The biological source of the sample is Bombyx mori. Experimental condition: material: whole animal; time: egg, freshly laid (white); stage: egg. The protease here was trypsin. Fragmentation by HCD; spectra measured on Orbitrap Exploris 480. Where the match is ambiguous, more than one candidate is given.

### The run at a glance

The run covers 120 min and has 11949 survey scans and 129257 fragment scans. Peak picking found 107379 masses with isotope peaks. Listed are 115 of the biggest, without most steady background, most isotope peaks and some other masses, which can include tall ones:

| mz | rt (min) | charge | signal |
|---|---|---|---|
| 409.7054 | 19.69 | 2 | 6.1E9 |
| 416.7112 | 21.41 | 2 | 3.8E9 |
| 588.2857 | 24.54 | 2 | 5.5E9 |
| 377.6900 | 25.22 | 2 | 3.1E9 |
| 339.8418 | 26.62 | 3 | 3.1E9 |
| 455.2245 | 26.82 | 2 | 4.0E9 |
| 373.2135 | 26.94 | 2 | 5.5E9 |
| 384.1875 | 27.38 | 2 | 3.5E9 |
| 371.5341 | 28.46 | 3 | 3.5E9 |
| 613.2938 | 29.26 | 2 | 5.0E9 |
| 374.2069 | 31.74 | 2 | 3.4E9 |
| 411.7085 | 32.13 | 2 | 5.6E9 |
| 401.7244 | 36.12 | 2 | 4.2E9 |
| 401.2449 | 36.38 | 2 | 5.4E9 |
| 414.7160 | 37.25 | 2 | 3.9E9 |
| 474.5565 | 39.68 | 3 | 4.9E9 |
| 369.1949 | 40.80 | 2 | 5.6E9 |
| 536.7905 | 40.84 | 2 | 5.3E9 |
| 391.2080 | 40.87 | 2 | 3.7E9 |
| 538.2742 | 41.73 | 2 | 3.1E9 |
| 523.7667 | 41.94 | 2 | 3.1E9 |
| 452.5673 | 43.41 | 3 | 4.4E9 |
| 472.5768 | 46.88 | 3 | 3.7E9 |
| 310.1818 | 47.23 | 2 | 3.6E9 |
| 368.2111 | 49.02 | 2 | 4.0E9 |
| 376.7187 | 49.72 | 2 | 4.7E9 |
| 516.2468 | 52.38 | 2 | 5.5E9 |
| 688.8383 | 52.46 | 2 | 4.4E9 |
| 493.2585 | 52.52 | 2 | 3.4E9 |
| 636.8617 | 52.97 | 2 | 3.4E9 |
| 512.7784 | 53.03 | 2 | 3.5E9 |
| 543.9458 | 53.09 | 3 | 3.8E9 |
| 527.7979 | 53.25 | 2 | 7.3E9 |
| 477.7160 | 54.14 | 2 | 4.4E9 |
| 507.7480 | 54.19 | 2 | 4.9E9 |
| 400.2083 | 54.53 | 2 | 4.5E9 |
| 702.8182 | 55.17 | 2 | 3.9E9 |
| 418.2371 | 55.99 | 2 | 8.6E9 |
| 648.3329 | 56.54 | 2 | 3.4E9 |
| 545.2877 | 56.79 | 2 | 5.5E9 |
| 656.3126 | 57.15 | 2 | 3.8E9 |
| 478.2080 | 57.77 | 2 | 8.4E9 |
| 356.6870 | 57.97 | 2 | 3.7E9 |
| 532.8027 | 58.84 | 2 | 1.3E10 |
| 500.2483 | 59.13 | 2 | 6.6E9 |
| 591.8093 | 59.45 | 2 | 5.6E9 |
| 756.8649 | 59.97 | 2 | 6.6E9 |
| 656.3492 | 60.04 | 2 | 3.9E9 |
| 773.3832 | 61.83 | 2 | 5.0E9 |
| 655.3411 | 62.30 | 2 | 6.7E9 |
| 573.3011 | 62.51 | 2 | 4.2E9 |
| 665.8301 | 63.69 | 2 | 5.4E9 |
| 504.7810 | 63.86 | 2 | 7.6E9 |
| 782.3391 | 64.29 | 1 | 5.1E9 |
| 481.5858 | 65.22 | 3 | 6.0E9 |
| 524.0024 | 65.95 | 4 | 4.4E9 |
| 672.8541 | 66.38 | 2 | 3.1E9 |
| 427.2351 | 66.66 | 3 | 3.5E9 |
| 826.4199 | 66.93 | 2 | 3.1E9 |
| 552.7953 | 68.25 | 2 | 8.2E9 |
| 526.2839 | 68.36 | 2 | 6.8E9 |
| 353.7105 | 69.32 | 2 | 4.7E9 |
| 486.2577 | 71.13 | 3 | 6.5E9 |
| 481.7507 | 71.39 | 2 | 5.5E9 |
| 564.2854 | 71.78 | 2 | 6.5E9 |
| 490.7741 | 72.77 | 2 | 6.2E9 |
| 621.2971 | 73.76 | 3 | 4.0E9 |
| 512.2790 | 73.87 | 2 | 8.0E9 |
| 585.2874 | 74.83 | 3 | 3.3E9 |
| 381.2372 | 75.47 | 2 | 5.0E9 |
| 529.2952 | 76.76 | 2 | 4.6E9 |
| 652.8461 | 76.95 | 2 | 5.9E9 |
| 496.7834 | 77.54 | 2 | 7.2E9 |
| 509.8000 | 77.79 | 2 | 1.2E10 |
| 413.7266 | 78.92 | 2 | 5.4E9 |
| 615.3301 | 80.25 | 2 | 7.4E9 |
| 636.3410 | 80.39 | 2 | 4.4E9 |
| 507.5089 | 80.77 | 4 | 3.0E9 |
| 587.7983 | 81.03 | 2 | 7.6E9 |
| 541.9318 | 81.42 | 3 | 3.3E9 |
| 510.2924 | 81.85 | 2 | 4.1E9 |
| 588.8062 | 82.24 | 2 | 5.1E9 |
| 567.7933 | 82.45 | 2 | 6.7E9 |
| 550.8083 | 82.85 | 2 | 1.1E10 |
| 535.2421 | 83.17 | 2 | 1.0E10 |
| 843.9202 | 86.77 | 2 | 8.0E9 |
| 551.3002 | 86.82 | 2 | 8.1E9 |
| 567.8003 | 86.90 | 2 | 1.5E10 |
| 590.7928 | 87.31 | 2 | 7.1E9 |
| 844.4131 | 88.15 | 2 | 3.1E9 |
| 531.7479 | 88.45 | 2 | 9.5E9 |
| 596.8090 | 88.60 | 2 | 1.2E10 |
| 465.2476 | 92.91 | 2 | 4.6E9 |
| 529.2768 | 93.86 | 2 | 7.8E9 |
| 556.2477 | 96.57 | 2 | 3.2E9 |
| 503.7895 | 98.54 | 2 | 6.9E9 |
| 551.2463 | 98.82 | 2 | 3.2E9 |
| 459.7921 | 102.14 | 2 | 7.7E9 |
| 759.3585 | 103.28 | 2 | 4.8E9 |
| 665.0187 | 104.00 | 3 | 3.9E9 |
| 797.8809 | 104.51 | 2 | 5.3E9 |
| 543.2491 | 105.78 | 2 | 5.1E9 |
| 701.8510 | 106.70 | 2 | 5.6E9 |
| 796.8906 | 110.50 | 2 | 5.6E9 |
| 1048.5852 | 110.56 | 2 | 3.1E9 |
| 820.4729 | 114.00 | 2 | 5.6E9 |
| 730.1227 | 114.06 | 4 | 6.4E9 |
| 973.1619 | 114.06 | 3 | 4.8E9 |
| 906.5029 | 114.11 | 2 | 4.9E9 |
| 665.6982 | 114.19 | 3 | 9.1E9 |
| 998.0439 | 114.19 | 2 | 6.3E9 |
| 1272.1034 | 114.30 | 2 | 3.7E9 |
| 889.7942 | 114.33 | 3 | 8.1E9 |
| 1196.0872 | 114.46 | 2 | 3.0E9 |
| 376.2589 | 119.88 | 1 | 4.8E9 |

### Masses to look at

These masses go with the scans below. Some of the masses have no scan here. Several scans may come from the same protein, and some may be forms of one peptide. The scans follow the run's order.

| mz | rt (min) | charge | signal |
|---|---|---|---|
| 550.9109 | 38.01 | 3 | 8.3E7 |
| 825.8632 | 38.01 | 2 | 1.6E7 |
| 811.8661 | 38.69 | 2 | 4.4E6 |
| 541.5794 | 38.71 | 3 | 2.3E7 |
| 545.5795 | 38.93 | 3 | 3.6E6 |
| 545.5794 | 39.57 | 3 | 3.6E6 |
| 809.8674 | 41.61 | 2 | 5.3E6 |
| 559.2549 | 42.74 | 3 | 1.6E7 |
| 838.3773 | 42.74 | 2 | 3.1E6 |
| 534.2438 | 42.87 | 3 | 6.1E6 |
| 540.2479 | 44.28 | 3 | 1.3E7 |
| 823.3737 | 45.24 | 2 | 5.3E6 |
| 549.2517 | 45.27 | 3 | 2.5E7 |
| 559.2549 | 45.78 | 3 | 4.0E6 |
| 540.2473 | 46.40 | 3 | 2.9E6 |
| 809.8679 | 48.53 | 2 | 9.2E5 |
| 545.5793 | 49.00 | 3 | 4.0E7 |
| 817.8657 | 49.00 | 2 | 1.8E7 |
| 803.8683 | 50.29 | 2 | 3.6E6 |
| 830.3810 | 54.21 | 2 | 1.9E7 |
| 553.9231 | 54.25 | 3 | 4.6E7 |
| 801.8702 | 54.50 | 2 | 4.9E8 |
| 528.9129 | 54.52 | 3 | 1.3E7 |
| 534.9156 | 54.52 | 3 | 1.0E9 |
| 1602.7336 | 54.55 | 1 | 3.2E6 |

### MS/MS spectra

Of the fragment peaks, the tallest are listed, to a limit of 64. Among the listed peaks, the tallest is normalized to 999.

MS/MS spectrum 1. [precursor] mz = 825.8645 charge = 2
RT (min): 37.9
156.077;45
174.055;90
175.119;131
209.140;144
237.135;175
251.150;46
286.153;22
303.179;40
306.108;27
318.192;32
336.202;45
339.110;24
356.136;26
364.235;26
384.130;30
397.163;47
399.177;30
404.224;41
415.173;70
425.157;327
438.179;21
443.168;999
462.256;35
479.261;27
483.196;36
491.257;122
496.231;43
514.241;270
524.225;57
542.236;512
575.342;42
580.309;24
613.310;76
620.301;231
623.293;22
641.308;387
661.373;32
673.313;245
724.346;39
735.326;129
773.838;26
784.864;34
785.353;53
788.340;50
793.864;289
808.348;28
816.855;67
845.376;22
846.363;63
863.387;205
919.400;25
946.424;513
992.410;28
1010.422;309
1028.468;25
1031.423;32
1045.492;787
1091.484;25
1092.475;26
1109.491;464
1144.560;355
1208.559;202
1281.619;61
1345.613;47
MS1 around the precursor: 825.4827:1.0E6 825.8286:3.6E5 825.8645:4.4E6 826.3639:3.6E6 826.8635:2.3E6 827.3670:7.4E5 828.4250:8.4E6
Call: SW(diox)HVVM(ox)QDESTQR, probable
Matched peaks: 175.119 y1; 303.179 y2; 404.224 y3; 491.257 y4; 620.301 y5; 735.326 y6; 863.387 y7; 1010.422 y8; 1109.491 y9; 1208.559 y10; 1345.613 y11; 673.313 y11(2+); 306.108 b2; 443.168 b3; 542.236 b4; 641.308 b5; 788.340 b6; 1031.423 b8; 286.153 y2-NH3; 845.376 y7-H2O; 846.363 y7-NH3; 946.424 y8-CH4SO; 992.410 y8-H2O; 1045.492 y9-CH4SO; 1091.484 y9-H2O; 1144.560 y10-CH4SO; 1281.619 y11-CH4SO; 773.838 y12-NH3(2+); 425.157 b3-H2O; 524.225 b4-H2O; 623.293 b5-H2O; 724.346 b6-CH4SO; 415.173 a3; 514.241 a4; 613.310 a5; 793.864 precursor-CH4SO(2+); 816.855 precursor-H2O(2+); 209.140 int. HV-CO; 237.135 int. HV; 336.202 int. HVV; 356.136 int. W(diox)H

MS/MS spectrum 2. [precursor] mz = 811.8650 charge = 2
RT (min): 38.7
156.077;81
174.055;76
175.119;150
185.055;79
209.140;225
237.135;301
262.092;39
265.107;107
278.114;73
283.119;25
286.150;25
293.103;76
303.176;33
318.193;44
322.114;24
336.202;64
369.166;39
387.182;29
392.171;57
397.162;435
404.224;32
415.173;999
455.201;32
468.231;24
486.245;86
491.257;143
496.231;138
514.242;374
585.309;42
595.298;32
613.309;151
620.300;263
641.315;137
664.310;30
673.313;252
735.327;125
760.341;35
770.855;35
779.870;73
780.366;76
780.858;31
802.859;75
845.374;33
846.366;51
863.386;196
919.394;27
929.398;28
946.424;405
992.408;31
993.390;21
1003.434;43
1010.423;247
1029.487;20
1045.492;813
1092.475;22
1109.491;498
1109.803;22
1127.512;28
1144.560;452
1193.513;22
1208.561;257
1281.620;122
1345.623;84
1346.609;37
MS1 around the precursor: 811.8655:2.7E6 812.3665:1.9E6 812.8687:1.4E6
Relative to scan 1, the neutral mass is about 28.00 Da lighter. Shared peaks include that scan's y5, y6, y7, y8, y9, y10, y11 and y11(2+). Moved by the same mass: that scan's b2 to 278.114, b3 to 415.173, b4 to 514.242, b5 to 613.309, b6 to 760.341.
Call: SW(kyn)HVVM(ox)QDESTQR, probable
Matched peaks: 175.119 y1; 303.176 y2; 404.224 y3; 491.257 y4; 620.300 y5; 735.327 y6; 863.386 y7; 1010.423 y8; 1109.491 y9; 1208.561 y10; 1345.623 y11; 673.313 y11(2+); 278.114 b2; 415.173 b3; 514.242 b4; 613.309 b5; 760.341 b6; 1003.434 b8; 286.150 y2-NH3; 845.374 y7-H2O; 846.366 y7-NH3; 946.424 y8-CH4SO; 992.408 y8-H2O; 993.390 y8-NH3; 1045.492 y9-CH4SO; 1144.560 y10-CH4SO; 1281.620 y11-CH4SO; 641.315 y11-CH4SO(2+); 664.310 y11-H2O(2+); 397.162 b3-H2O; 496.231 b4-H2O; 595.298 b5-H2O; 387.182 a3; 486.245 a4; 779.870 precursor-CH4SO(2+); 802.859 precursor-H2O(2+); 209.140 int. HV-CO; 237.135 int. HV; 336.202 int. HVV; 780.366 precursor-CH4SO(2+) M+1

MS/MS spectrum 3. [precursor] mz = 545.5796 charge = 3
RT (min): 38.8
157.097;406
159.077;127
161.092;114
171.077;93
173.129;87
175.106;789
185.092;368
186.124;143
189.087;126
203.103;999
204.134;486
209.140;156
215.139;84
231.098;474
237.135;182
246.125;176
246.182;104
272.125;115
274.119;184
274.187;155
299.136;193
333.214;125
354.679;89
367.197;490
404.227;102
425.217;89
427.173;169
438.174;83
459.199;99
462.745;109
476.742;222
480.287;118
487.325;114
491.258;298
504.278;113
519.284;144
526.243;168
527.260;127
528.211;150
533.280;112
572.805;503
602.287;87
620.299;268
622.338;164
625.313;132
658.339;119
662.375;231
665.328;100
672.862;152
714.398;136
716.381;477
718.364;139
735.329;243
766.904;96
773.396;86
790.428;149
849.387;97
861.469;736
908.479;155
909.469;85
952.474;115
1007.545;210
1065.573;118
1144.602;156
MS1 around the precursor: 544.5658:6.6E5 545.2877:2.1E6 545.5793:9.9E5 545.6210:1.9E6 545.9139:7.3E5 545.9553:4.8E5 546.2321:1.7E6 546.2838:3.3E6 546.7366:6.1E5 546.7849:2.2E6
Call: SWH(ox)VVM(ox)QDESTQR, unlikely; alternatively SW(ox)HVVM(ox)QDESTQR, unlikely
Matched peaks (best match): 404.227 y3; 491.258 y4; 620.299 y5; 735.329 y6; 274.119 b2; 427.173 b3; 526.243 b4; 625.313 b5; 602.287 y5-H2O; 246.125 a2

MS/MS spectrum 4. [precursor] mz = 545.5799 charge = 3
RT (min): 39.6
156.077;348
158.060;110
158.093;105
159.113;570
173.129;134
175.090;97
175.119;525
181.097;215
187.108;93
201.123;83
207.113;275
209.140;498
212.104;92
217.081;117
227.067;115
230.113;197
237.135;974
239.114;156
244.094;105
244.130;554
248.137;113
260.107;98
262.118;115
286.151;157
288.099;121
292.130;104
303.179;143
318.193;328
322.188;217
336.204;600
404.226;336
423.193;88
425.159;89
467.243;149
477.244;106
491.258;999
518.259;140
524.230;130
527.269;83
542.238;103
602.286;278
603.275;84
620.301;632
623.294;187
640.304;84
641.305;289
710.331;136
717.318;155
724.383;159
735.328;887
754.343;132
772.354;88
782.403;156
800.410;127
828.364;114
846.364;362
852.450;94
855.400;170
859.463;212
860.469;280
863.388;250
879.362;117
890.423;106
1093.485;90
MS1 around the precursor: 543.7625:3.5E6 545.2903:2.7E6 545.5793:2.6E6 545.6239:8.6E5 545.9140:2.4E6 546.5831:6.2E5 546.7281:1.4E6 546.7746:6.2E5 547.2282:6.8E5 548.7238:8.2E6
Relative to scan 1, the neutral mass is about 16.00 Da lighter. Recurring here: scan 1's b5, y1, y2, y3, y4, y5, y6 and y7. Moved by the same mass: that scan's b6 to 772.354.
Call: SW(diox)HVVMQDESTQR, probable
Matched peaks: 175.119 y1; 303.179 y2; 404.226 y3; 491.258 y4; 620.301 y5; 735.328 y6; 863.388 y7; 542.238 b4; 641.305 b5; 772.354 b6; 158.093 y1-NH3; 286.151 y2-NH3; 602.286 y5-H2O; 603.275 y5-NH3; 717.318 y6-H2O; 846.364 y7-NH3; 423.193 y7-H2O(2+); 288.099 b2-H2O; 425.159 b3-H2O; 524.230 b4-H2O; 623.294 b5-H2O; 209.140 int. HV-CO; 212.104 int. TQ-H2O; 217.081 int. ES; 230.113 int. TQ; 237.135 int. HV; 244.094 int. QD; 260.107 int. MQ; 336.204 int. HVV; 467.243 int. HVVM

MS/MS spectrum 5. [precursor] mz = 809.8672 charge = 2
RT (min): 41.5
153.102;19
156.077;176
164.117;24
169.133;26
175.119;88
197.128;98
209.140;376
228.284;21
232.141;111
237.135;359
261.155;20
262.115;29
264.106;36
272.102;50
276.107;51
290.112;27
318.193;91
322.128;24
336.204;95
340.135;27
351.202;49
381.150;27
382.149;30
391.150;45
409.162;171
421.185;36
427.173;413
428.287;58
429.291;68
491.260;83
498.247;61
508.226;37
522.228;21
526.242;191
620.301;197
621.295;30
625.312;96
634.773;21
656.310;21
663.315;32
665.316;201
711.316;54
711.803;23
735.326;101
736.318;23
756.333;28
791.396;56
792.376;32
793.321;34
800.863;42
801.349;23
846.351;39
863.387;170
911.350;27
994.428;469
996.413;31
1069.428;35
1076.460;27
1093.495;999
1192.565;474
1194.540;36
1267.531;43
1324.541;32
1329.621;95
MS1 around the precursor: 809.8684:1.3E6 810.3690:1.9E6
Against scan 2, the neutral mass is about 4.00 Da lighter. The peaks in common include scan 2's y1, y4, y5, y6 and y7.
Call: SW(ox)HVVMQDESTQR, likely
Matched peaks: 175.119 y1; 491.260 y4; 620.301 y5; 735.326 y6; 863.387 y7; 994.428 y8; 1093.495 y9; 1192.565 y10; 1329.621 y11; 665.316 y11(2+); 290.112 b2; 427.173 b3; 526.242 b4; 625.312 b5; 1076.460 y9-NH3; 656.310 y11-H2O(2+); 272.102 b2-H2O; 409.162 b3-H2O; 508.226 b4-H2O; 498.247 a4; 800.863 precursor-H2O(2+); 801.349 precursor-NH3(2+); 209.140 int. HV-CO; 237.135 int. HV; 336.204 int. HVV

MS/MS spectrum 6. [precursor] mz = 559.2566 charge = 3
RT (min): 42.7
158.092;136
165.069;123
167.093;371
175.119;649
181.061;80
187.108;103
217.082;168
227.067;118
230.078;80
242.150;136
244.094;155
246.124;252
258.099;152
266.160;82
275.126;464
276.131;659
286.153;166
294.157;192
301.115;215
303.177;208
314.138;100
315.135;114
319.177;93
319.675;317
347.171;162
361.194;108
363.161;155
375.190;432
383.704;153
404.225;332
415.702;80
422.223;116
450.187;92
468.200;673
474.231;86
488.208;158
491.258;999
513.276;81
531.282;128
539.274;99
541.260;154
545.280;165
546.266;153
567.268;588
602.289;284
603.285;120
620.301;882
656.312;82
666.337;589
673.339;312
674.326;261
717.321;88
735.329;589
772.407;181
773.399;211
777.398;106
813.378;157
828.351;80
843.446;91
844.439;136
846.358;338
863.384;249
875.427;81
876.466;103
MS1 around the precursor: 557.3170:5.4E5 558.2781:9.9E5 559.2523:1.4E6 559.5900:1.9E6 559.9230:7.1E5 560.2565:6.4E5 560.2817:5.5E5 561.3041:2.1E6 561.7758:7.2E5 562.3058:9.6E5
Relative to scan 1, the neutral mass is about 25.03 Da heavier. Recurring here: that scan's y1, y2, y3, y4, y5, y6 and y7. Moved by the same mass: that scan's b3 to 468.200, b4 to 567.268, b5 to 666.337, b6 to 813.378.
Call: (cam)-SWHVVM(ox)QDESTQR, possible; alternatively SWH(cam)VVM(ox)QDESTQR, unlikely
Matched peaks (best match): 175.119 y1; 303.177 y2; 404.225 y3; 491.258 y4; 620.301 y5; 735.329 y6; 863.384 y7; 468.200 b3; 567.268 b4; 666.337 b5; 813.378 b6; 158.092 y1-NH3; 286.153 y2-NH3; 474.231 y4-NH3; 602.289 y5-H2O; 717.321 y6-H2O; 846.358 y7-NH3; 450.187 b3-H2O; 539.274 a4; 217.082 int. ES; 244.094 int. QD

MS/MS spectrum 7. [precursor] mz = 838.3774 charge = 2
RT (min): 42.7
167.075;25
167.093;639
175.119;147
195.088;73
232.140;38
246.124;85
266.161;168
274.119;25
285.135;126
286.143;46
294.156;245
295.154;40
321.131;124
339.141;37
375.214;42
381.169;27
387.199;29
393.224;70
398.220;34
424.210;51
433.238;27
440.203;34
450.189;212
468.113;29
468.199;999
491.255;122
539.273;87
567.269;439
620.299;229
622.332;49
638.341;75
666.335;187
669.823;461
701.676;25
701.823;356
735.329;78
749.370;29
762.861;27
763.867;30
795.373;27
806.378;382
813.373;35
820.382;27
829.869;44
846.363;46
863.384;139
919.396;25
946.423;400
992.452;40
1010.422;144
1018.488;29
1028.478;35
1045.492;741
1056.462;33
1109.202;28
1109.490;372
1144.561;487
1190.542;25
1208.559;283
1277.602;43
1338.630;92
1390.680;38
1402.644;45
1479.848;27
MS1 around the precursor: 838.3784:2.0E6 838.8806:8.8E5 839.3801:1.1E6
Compared with scan 1, this peptide measures about 25.03 Da heavier. The peaks in common include that scan's y1, y4, y5, y6, y7, y8, y9 and y10. Shifted by that mass: scan 1's b3 to 468.199, b4 to 567.269, b5 to 666.335, b6 to 813.373, b8 to 1056.462.
Call: SWH(cam)VVM(ox)QDESTQR, probable
Matched peaks: 175.119 y1; 491.255 y4; 620.299 y5; 735.329 y6; 863.384 y7; 1010.422 y8; 1109.490 y9; 1208.559 y10; 1402.644 y11; 701.823 y11(2+); 274.119 b2; 468.199 b3; 567.269 b4; 666.335 b5; 813.373 b6; 1056.462 b8; 387.199 y3-NH3; 846.363 y7-NH3; 946.423 y8-CH4SO; 1045.492 y9-CH4SO; 1144.561 y10-CH4SO; 1190.542 y10-H2O; 669.823 y11-CH4SO(2+); 450.189 b3-H2O; 749.370 b6-CH4SO; 992.452 b8-CH4SO; 246.124 a2; 440.203 a3; 539.273 a4; 638.341 a5; 806.378 precursor-CH4SO(2+); 829.869 precursor-NH3(2+); 266.161 int. H(cam)V-CO; 294.156 int. H(cam)V; 381.169 int. WH(cam); 393.224 int. H(cam)VV

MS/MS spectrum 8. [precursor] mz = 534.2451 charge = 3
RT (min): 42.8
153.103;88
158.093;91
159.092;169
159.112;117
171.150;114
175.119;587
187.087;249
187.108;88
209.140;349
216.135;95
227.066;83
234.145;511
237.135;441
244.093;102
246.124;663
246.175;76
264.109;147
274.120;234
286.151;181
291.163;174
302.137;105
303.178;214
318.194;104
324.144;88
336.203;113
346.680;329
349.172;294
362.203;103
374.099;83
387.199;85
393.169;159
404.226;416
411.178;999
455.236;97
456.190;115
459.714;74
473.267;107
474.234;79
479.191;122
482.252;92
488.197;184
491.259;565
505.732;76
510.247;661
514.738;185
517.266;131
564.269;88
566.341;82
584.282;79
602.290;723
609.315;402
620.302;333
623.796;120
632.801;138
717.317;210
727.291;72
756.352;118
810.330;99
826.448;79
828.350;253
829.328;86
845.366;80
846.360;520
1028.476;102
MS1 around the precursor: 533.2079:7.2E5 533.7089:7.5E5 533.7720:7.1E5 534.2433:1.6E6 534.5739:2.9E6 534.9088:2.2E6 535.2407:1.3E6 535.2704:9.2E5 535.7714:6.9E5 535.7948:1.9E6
Call: SWHVVM(ox)QDE(-h2o)STQR, possible; alternatively SWHVVM(ox)QD(-h2o)ESTQR, possible
Matched peaks (best match): 175.119 y1; 303.178 y2; 404.226 y3; 491.259 y4; 602.290 y5; 717.317 y6; 274.120 b2; 411.178 b3; 510.247 b4; 609.315 b5; 756.352 b6; 158.093 y1-NH3; 286.151 y2-NH3; 387.199 y3-NH3; 474.234 y4-NH3; 584.282 y5-H2O; 828.350 y7-NH3; 488.197 y8-NH3(2+); 393.169 b3-H2O; 246.124 a2; 482.252 a4; 209.140 int. HV-CO; 227.066 int. DE(-h2o); 237.135 int. HV; 244.093 int. QD; 324.144 int. WH; 336.203 int. HVV; 159.092 imm. W

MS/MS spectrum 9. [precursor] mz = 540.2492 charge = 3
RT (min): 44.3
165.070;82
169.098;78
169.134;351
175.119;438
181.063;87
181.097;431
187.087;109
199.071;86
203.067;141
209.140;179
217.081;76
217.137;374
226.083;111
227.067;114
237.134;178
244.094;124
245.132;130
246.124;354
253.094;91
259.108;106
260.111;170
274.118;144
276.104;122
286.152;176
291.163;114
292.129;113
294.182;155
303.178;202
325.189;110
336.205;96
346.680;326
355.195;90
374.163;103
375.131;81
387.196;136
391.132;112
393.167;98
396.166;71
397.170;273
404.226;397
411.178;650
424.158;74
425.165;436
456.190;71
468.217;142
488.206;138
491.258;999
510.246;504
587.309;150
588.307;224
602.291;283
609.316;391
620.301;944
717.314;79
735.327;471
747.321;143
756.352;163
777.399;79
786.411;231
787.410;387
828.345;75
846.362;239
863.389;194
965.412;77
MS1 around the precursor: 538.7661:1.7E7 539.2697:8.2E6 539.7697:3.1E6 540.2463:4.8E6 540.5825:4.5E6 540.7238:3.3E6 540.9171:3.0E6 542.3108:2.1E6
Relative to scan 7, the neutral mass is about 57.01 Da lighter. Recurring here: scan 7's b2, y1, y4, y5, y6 and y7. Moved by the same mass: that scan's b3 to 411.178, b4 to 510.246, b5 to 609.316, b6 to 756.352.
Call: SWHVVM(ox)QDESTQR, confident
Matched peaks: 175.119 y1; 303.178 y2; 404.226 y3; 491.258 y4; 620.301 y5; 735.327 y6; 863.389 y7; 274.118 b2; 411.178 b3; 510.246 b4; 609.316 b5; 756.352 b6; 286.152 y2-NH3; 387.196 y3-NH3; 602.291 y5-H2O; 717.314 y6-H2O; 846.362 y7-NH3; 393.167 b3-H2O; 246.124 a2; 199.071 int. ES-H2O; 209.140 int. HV-CO; 217.081 int. ES; 237.134 int. HV; 244.094 int. QD; 276.104 int. M(ox)Q; 336.205 int. HVV; 391.132 int. M(ox)QD

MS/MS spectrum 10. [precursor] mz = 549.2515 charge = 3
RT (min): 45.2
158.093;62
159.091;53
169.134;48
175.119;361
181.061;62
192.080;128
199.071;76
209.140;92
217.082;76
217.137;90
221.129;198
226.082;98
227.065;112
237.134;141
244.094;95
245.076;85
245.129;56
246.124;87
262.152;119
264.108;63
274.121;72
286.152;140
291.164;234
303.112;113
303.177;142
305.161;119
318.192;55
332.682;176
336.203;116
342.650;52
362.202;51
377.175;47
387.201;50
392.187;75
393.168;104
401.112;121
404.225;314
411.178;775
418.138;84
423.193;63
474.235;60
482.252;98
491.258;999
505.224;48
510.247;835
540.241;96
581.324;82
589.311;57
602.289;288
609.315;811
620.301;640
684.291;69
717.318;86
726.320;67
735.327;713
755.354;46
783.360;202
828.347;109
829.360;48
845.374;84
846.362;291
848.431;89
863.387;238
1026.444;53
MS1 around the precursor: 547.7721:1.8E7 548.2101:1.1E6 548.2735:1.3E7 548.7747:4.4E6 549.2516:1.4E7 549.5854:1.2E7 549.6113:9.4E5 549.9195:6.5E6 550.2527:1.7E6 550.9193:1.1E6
Call: no peptide assigned

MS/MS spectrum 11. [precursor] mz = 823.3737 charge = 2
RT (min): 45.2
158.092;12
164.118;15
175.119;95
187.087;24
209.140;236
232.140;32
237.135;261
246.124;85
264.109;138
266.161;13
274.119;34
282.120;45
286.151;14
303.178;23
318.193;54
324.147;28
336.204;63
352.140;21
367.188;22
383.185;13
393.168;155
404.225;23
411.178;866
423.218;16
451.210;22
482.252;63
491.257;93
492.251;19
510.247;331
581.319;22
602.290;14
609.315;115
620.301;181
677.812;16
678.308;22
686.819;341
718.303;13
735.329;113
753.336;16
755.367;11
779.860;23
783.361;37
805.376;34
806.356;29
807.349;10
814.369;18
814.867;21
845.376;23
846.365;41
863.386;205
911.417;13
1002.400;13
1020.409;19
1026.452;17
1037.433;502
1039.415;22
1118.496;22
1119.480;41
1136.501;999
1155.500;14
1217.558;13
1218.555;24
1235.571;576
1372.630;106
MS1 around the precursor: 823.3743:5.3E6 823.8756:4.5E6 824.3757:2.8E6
Call: no confident match

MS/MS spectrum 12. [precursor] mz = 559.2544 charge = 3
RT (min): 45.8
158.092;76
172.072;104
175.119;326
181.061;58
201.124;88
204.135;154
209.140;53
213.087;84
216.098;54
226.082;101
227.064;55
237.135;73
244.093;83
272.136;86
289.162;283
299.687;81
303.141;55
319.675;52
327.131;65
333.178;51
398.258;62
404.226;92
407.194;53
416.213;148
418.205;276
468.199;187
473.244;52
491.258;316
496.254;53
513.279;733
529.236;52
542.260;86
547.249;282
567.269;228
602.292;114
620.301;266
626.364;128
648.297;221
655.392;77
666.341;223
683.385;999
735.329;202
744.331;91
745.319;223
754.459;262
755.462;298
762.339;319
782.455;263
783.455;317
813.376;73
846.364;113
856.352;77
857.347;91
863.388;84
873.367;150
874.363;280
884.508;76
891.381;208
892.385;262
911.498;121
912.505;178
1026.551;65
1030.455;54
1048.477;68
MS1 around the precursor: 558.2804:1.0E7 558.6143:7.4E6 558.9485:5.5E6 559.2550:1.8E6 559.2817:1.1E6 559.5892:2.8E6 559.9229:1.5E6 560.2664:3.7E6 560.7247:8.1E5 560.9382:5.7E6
Call: (cam)-SWHVVM(ox)QDESTQR, possible; alternatively SWH(cam)VVM(ox)QDESTQR, unlikely
Matched peaks (best match): 175.119 y1; 404.226 y3; 491.258 y4; 620.301 y5; 735.329 y6; 863.388 y7; 468.199 b3; 567.269 b4; 666.341 b5; 813.376 b6; 407.194 b6(2+); 158.092 y1-NH3; 473.244 y4-H2O; 602.292 y5-H2O; 846.364 y7-NH3

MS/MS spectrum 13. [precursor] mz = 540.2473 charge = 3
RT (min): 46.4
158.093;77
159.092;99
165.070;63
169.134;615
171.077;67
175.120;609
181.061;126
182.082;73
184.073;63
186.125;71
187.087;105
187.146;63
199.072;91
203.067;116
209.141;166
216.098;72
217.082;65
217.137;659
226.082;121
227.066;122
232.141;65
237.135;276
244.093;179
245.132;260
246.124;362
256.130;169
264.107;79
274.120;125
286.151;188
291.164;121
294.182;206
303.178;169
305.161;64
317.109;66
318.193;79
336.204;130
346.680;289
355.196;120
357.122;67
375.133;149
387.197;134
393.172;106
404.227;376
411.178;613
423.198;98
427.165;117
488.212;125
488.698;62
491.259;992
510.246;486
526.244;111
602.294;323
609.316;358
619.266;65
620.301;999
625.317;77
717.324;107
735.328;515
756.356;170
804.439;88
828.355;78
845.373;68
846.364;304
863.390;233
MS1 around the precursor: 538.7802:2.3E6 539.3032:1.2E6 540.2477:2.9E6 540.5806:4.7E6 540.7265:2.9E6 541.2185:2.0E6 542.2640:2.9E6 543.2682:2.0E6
Same precursor as scan 9, but 2 min later. Recurring here: scan 9's b6, y1, y2, y3, y4, y5, y6 and y7.
Call: SWHVVM(ox)QDESTQR, confident
Matched peaks: 175.120 y1; 303.178 y2; 404.227 y3; 491.259 y4; 620.301 y5; 735.328 y6; 863.390 y7; 274.120 b2; 411.178 b3; 510.246 b4; 609.316 b5; 305.161 b5(2+); 756.356 b6; 158.093 y1-NH3; 286.151 y2-NH3; 387.197 y3-NH3; 602.294 y5-H2O; 717.324 y6-H2O; 845.373 y7-H2O; 846.364 y7-NH3; 393.172 b3-H2O; 246.124 a2; 199.072 int. ES-H2O; 209.141 int. HV-CO; 216.098 int. QD-CO; 217.082 int. ES; 237.135 int. HV; 244.093 int. QD; 336.204 int. HVV; 159.092 imm. W

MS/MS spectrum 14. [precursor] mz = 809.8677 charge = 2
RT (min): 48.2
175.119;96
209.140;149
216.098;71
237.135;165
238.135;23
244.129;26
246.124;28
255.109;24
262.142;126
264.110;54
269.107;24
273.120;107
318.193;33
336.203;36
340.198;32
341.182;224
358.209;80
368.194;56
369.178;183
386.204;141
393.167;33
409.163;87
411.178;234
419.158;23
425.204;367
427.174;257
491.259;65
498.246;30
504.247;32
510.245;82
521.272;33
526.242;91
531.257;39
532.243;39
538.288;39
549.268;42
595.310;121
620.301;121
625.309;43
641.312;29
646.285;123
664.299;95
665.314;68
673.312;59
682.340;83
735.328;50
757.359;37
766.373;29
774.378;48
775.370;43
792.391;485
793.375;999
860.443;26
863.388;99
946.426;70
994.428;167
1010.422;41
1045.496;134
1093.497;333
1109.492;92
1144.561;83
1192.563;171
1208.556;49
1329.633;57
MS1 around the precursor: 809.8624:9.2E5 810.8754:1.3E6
The same neutral mass as scan 13, in a different charge state, but 2 min later. A modification may sit on another residue here, which would move the fragments between the two sites. Shared peaks include scan 13's y1, y4, y5, y6 and y7.
Call: SW(ox)HVVMQDESTQR, likely; alternatively SWHVVM(ox)QDESTQR, unlikely
Matched peaks (best match): 175.119 y1; 491.259 y4; 620.301 y5; 735.328 y6; 863.388 y7; 994.428 y8; 1093.497 y9; 1192.563 y10; 1329.633 y11; 665.314 y11(2+); 427.174 b3; 526.242 b4; 625.309 b5; 409.163 b3-H2O; 498.246 a4; 336.203 int. HVV

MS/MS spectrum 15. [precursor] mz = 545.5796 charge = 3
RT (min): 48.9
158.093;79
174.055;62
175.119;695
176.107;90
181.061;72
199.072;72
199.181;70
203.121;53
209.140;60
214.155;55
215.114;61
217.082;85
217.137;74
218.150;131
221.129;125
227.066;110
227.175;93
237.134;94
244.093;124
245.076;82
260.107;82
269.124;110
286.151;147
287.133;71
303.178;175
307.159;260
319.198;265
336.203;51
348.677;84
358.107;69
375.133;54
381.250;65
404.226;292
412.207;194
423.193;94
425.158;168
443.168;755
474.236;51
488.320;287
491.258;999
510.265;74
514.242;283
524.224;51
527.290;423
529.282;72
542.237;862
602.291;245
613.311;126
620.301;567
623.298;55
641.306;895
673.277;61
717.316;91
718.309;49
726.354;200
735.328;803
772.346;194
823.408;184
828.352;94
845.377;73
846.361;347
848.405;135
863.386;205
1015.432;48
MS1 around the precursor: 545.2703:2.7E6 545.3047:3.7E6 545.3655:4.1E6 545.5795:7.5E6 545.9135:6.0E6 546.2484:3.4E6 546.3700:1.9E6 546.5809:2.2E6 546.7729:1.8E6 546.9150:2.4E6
Same precursor as scan 4, but 9 min later. Recurring here: that scan's b6, y1, y2, y3, y4, y5, y6 and y7.
Call: SW(diox)HVVMQDESTQR, probable
Matched peaks: 175.119 y1; 303.178 y2; 404.226 y3; 491.258 y4; 620.301 y5; 735.328 y6; 863.386 y7; 443.168 b3; 542.237 b4; 641.306 b5; 772.346 b6; 1015.432 b8; 158.093 y1-NH3; 286.151 y2-NH3; 474.236 y4-NH3; 602.291 y5-H2O; 717.316 y6-H2O; 845.377 y7-H2O; 846.361 y7-NH3; 423.193 y7-H2O(2+); 425.158 b3-H2O; 524.224 b4-H2O; 623.298 b5-H2O; 514.242 a4; 613.311 a5; 199.072 int. ES-H2O; 209.140 int. HV-CO; 217.082 int. ES; 227.066 int. DE-H2O; 237.134 int. HV; 244.093 int. QD; 245.076 int. DE; 260.107 int. MQ; 336.203 int. HVV; 375.133 int. MQD

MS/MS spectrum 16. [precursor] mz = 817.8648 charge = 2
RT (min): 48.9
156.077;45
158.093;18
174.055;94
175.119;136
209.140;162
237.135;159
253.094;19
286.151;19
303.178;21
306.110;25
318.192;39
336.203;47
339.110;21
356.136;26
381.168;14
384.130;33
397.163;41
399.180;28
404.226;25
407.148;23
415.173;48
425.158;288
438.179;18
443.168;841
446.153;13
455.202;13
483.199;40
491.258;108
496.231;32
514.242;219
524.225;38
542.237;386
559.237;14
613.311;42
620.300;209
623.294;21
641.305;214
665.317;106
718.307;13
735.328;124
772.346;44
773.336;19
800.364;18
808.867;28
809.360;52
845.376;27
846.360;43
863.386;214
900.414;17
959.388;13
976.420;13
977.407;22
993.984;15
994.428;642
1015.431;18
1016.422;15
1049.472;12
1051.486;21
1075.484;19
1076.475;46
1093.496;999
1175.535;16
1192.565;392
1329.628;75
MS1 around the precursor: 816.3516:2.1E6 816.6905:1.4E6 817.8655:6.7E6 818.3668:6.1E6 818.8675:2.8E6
Same neutral mass as scan 15, in a different charge state and at about the same time. Recurring here: scan 15's b8, y1, y2, y3, y4, y5, y6 and y7.
Call: SW(diox)HVVMQDESTQR, probable
Matched peaks: 175.119 y1; 303.178 y2; 404.226 y3; 491.258 y4; 620.300 y5; 735.328 y6; 863.386 y7; 994.428 y8; 1093.496 y9; 1192.565 y10; 1329.628 y11; 665.317 y11(2+); 306.110 b2; 443.168 b3; 542.237 b4; 641.305 b5; 772.346 b6; 1015.431 b8; 158.093 y1-NH3; 286.151 y2-NH3; 718.307 y6-NH3; 845.376 y7-H2O; 846.360 y7-NH3; 976.420 y8-H2O; 977.407 y8-NH3; 1075.484 y9-H2O; 1076.475 y9-NH3; 1175.535 y10-NH3; 425.158 b3-H2O; 524.225 b4-H2O; 623.294 b5-H2O; 415.173 a3; 514.242 a4; 613.311 a5; 808.867 precursor-H2O(2+); 809.360 precursor-NH3(2+); 209.140 int. HV-CO; 237.135 int. HV; 336.203 int. HVV; 356.136 int. W(diox)H; 455.202 int. W(diox)HV

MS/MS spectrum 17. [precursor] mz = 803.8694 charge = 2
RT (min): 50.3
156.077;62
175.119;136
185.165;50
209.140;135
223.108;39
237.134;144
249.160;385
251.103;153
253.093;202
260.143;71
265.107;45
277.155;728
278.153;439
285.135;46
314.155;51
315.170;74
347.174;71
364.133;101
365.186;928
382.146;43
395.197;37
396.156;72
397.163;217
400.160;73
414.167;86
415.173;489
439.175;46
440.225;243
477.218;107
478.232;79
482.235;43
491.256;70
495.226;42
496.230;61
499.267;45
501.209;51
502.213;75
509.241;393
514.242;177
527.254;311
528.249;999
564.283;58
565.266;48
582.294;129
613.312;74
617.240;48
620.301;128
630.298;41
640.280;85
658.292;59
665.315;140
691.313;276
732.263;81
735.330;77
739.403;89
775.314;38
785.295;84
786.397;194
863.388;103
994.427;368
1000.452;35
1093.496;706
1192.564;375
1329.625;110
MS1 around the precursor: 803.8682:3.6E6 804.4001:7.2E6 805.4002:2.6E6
Against scan 2, this peptide measures about 15.99 Da lighter. The peaks in common include scan 2's b3, b4, b5, y1, y4, y5, y6 and y7. Moved by the same mass, divided by the ion's charge: that scan's y8 to 994.427, y9 to 1093.496, y10 to 1192.564, y11 to 1329.625, y11(2+) to 665.315.
Call: SW(kyn)HVVMQDESTQR, probable
Matched peaks: 175.119 y1; 491.256 y4; 620.301 y5; 735.330 y6; 863.388 y7; 994.427 y8; 1093.496 y9; 1192.564 y10; 1329.625 y11; 665.315 y11(2+); 415.173 b3; 514.242 b4; 613.312 b5; 397.163 b3-H2O; 496.230 b4-H2O

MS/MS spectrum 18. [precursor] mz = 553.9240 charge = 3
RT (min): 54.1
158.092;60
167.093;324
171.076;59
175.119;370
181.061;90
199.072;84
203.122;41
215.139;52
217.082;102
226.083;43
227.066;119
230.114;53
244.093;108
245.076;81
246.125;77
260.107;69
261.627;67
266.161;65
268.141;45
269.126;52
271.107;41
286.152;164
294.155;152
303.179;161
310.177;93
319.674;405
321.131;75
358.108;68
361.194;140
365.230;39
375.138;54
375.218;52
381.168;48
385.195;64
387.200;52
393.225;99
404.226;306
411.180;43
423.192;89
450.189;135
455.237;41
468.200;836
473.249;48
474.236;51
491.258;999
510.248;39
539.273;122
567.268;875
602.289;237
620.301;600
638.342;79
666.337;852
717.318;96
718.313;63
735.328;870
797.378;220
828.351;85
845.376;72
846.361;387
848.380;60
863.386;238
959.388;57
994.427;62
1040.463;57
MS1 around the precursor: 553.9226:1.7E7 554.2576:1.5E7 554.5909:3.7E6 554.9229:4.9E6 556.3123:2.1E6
Call: (cam)-SWHVVMQDESTQR, possible; alternatively SWH(cam)VVMQDESTQR, unlikely
Matched peaks (best match): 175.119 y1; 303.179 y2; 404.226 y3; 491.258 y4; 620.301 y5; 735.328 y6; 863.386 y7; 994.427 y8; 468.200 b3; 567.268 b4; 666.337 b5; 797.378 b6; 1040.463 b8; 158.092 y1-NH3; 286.152 y2-NH3; 387.200 y3-NH3; 473.249 y4-H2O; 474.236 y4-NH3; 602.289 y5-H2O; 717.318 y6-H2O; 845.376 y7-H2O; 846.361 y7-NH3; 423.192 y7-H2O(2+); 450.189 b3-H2O; 539.273 a4; 638.342 a5; 199.072 int. ES-H2O; 217.082 int. ES; 227.066 int. DE-H2O; 230.114 int. TQ; 244.093 int. QD; 245.076 int. DE; 260.107 int. MQ

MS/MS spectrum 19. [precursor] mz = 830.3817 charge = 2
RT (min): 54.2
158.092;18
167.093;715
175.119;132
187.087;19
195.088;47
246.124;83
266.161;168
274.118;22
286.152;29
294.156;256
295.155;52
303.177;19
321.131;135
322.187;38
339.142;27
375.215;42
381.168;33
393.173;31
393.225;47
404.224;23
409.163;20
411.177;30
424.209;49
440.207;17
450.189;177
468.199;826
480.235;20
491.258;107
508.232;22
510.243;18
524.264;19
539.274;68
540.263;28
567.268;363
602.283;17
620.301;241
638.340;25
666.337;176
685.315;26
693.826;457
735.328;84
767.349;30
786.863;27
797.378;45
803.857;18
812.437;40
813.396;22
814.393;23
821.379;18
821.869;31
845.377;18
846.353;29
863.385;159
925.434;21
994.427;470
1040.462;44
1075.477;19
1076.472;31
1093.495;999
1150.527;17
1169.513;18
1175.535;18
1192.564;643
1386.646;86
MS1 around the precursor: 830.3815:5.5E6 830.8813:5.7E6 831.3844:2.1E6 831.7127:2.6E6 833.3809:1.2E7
Against scan 7, the neutral mass is about 15.99 Da lighter. Shared peaks include scan 7's b3, b4, b5, y1, y4, y5, y6 and y7. Moved by the same mass: scan 7's b6 to 797.378, b8 to 1040.462, y8 to 994.427, y9 to 1093.495, y10 to 1192.564.
Call: SWH(cam)VVMQDESTQR, probable
Matched peaks: 175.119 y1; 303.177 y2; 404.224 y3; 491.258 y4; 620.301 y5; 735.328 y6; 863.385 y7; 994.427 y8; 1093.495 y9; 1192.564 y10; 1386.646 y11; 693.826 y11(2+); 786.863 y12(2+); 274.118 b2; 468.199 b3; 567.268 b4; 666.337 b5; 797.378 b6; 925.434 b7; 1040.462 b8; 1169.513 b9; 158.092 y1-NH3; 286.152 y2-NH3; 845.377 y7-H2O; 846.353 y7-NH3; 1075.477 y9-H2O; 1076.472 y9-NH3; 1175.535 y10-NH3; 685.315 y11-NH3(2+); 450.189 b3-H2O; 246.124 a2; 440.207 a3; 539.274 a4; 638.340 a5; 821.379 precursor-H2O(2+); 821.869 precursor-NH3(2+); 266.161 int. H(cam)V-CO; 294.156 int. H(cam)V; 381.168 int. WH(cam); 393.225 int. H(cam)VV; 480.235 int. WH(cam)V; 524.264 int. H(cam)VVM

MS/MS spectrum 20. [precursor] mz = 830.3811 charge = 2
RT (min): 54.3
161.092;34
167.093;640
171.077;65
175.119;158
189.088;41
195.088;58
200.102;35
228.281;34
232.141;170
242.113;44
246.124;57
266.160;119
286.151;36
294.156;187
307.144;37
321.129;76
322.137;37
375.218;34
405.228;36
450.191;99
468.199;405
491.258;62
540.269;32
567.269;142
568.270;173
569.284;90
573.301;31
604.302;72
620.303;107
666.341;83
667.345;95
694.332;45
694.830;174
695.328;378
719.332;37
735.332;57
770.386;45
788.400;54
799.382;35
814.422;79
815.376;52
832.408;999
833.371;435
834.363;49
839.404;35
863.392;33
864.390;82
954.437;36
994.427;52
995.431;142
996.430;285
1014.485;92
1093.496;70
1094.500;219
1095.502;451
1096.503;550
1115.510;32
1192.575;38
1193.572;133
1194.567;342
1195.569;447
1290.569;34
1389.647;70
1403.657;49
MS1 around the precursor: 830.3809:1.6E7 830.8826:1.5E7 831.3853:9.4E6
Same precursor as scan 19 and at about the same time. Shared peaks include that scan's y1, y4, y5, y6, y7, y8, y9 and y10.
Call: SWH(cam)VVMQDESTQR, likely
Matched peaks: 175.119 y1; 491.258 y4; 620.303 y5; 735.332 y6; 863.392 y7; 994.427 y8; 1093.496 y9; 1192.575 y10; 468.199 b3; 567.269 b4; 666.341 b5; 286.151 y2-NH3; 450.191 b3-H2O; 246.124 a2

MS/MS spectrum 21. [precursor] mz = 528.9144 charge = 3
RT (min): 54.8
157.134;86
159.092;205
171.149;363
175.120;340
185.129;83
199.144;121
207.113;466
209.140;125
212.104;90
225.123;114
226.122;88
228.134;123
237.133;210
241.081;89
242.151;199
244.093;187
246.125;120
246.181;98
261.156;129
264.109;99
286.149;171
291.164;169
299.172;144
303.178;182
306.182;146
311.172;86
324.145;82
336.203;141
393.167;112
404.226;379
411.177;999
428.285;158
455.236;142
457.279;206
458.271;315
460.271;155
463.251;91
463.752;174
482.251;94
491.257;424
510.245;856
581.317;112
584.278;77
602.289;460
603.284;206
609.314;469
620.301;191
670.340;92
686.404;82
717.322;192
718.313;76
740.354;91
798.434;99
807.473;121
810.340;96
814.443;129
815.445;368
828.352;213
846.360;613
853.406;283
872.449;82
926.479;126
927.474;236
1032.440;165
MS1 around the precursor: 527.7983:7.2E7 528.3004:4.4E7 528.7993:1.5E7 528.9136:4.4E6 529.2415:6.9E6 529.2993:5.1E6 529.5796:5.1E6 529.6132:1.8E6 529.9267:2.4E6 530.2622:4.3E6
Against scan 19, this peptide measures about 75.03 Da lighter. Recurring here: that scan's y1, y2, y3 and y4.
Call: SWHVVMQDE(-h2o)STQR, likely; alternatively SWHVVMQD(-h2o)ESTQR, unlikely
Matched peaks (best match): 175.120 y1; 303.178 y2; 404.226 y3; 491.257 y4; 602.289 y5; 717.322 y6; 411.177 b3; 510.245 b4; 609.314 b5; 740.354 b6; 286.149 y2-NH3; 584.278 y5-H2O; 828.352 y7-NH3; 393.167 b3-H2O; 246.125 a2; 482.251 a4; 581.317 a5; 171.149 int. VV-CO; 199.144 int. VV; 209.140 int. HV-CO; 237.133 int. HV; 244.093 int. QD; 324.145 int. WH; 336.203 int. HVV; 159.092 imm. W

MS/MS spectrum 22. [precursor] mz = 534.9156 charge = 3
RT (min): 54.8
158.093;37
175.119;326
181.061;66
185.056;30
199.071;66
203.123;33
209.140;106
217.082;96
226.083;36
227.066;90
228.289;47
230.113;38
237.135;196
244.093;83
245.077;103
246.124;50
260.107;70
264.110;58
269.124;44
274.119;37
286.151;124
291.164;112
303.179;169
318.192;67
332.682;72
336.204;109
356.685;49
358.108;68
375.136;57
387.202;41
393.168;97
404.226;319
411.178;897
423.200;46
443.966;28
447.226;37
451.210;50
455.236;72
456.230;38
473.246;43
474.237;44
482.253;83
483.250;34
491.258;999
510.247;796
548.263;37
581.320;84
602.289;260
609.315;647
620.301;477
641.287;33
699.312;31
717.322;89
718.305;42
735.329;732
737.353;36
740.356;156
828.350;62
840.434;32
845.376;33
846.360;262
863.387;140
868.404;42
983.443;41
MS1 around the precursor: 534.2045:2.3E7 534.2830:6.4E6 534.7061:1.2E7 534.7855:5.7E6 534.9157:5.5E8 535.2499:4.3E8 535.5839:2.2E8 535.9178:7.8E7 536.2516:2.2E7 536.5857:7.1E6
Relative to scan 19, the neutral mass is about 57.02 Da lighter. Recurring here: that scan's b2, y1, y2, y3, y4, y5, y6 and y7. Shifted by that mass: scan 19's b3 to 411.178, b4 to 510.247, b5 to 609.315, b6 to 740.356, b8 to 983.443.
Call: SWHVVMQDESTQR, confident
Matched peaks: 175.119 y1; 303.179 y2; 404.226 y3; 491.258 y4; 620.301 y5; 735.329 y6; 863.387 y7; 274.119 b2; 411.178 b3; 510.247 b4; 609.315 b5; 740.356 b6; 983.443 b8; 158.093 y1-NH3; 286.151 y2-NH3; 387.202 y3-NH3; 473.246 y4-H2O; 474.237 y4-NH3; 602.289 y5-H2O; 717.322 y6-H2O; 718.305 y6-NH3; 845.376 y7-H2O; 846.360 y7-NH3; 393.168 b3-H2O; 246.124 a2; 482.253 a4; 581.320 a5; 199.071 int. ES-H2O; 209.140 int. HV-CO; 217.082 int. ES; 227.066 int. DE-H2O; 230.113 int. TQ; 237.135 int. HV; 244.093 int. QD; 245.077 int. DE; 260.107 int. MQ; 336.204 int. HVV; 375.136 int. MQD

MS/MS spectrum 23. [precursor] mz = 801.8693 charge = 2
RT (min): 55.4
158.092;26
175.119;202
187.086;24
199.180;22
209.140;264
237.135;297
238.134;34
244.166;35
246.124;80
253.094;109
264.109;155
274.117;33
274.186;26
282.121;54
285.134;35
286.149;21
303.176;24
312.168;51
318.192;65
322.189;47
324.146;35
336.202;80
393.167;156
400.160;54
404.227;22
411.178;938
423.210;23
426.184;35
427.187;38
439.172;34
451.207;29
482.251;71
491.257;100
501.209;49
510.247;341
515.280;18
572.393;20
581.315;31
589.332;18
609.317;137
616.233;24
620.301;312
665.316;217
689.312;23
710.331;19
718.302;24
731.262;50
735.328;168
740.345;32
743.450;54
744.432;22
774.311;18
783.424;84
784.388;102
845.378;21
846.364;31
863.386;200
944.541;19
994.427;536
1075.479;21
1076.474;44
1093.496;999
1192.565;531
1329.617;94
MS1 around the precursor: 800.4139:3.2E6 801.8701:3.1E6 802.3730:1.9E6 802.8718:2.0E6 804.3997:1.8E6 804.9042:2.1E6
The same neutral mass as scan 22, in a different charge state. The peaks in common include scan 22's b5, y1, y2, y3, y4, y5, y6 and y7.
Call: SWHVVMQDESTQR, confident
Matched peaks: 175.119 y1; 303.176 y2; 404.227 y3; 491.257 y4; 620.301 y5; 735.328 y6; 863.386 y7; 994.427 y8; 1093.496 y9; 1192.565 y10; 1329.617 y11; 665.316 y11(2+); 274.117 b2; 411.178 b3; 510.247 b4; 609.317 b5; 158.092 y1-NH3; 286.149 y2-NH3; 718.302 y6-NH3; 845.378 y7-H2O; 846.364 y7-NH3; 1075.479 y9-H2O; 1076.474 y9-NH3; 393.167 b3-H2O; 246.124 a2; 482.251 a4; 209.140 int. HV-CO; 237.135 int. HV; 324.146 int. WH; 336.202 int. HVV

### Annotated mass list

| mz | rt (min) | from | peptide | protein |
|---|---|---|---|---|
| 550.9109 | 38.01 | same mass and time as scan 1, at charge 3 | SW(diox)HVVM(ox)QDESTQR | VG |
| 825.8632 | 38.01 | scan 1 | SW(diox)HVVM(ox)QDESTQR | VG |
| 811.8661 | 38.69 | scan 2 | SW(kyn)HVVM(ox)QDESTQR | VG |
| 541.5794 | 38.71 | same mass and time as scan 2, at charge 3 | SW(kyn)HVVM(ox)QDESTQR | VG |
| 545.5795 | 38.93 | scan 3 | SWH(ox)VVM(ox)QDESTQR (only a guess) | VG, if the peptide is right |
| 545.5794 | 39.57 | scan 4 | SW(diox)HVVMQDESTQR | VG |
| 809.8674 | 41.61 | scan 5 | SW(ox)HVVMQDESTQR (uncertain) | VG, if the peptide is right |
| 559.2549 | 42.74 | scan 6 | (cam)-SWHVVM(ox)QDESTQR (uncertain) | VG, if the peptide is right |
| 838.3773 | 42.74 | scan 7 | SWH(cam)VVM(ox)QDESTQR | VG |
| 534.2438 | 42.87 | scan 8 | SWHVVM(ox)QDE(-h2o)STQR (site uncertain) | VG |
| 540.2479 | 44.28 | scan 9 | SWHVVM(ox)QDESTQR | VG |
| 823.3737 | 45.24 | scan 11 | no label | - |
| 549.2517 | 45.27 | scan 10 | no label | - |
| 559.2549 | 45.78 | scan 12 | (cam)-SWHVVM(ox)QDESTQR (only a guess) | VG, if the peptide is right |
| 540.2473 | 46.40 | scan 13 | SWHVVM(ox)QDESTQR | VG |
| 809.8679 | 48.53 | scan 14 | SW(ox)HVVMQDESTQR (site uncertain) | VG |
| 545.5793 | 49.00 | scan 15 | SW(diox)HVVMQDESTQR | VG |
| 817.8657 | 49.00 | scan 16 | SW(diox)HVVMQDESTQR | VG |
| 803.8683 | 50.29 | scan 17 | SW(kyn)HVVMQDESTQR | VG |
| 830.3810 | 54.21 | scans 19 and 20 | SWH(cam)VVMQDESTQR | VG |
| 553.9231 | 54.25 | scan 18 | (cam)-SWHVVMQDESTQR (only a guess) | VG, if the peptide is right |
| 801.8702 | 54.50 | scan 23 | SWHVVMQDESTQR | VG |
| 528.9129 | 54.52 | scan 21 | SWHVVMQDE(-h2o)STQR (site uncertain) | VG |
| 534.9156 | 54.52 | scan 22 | SWHVVMQDESTQR | VG |
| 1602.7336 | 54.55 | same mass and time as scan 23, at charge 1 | SWHVVMQDESTQR | VG |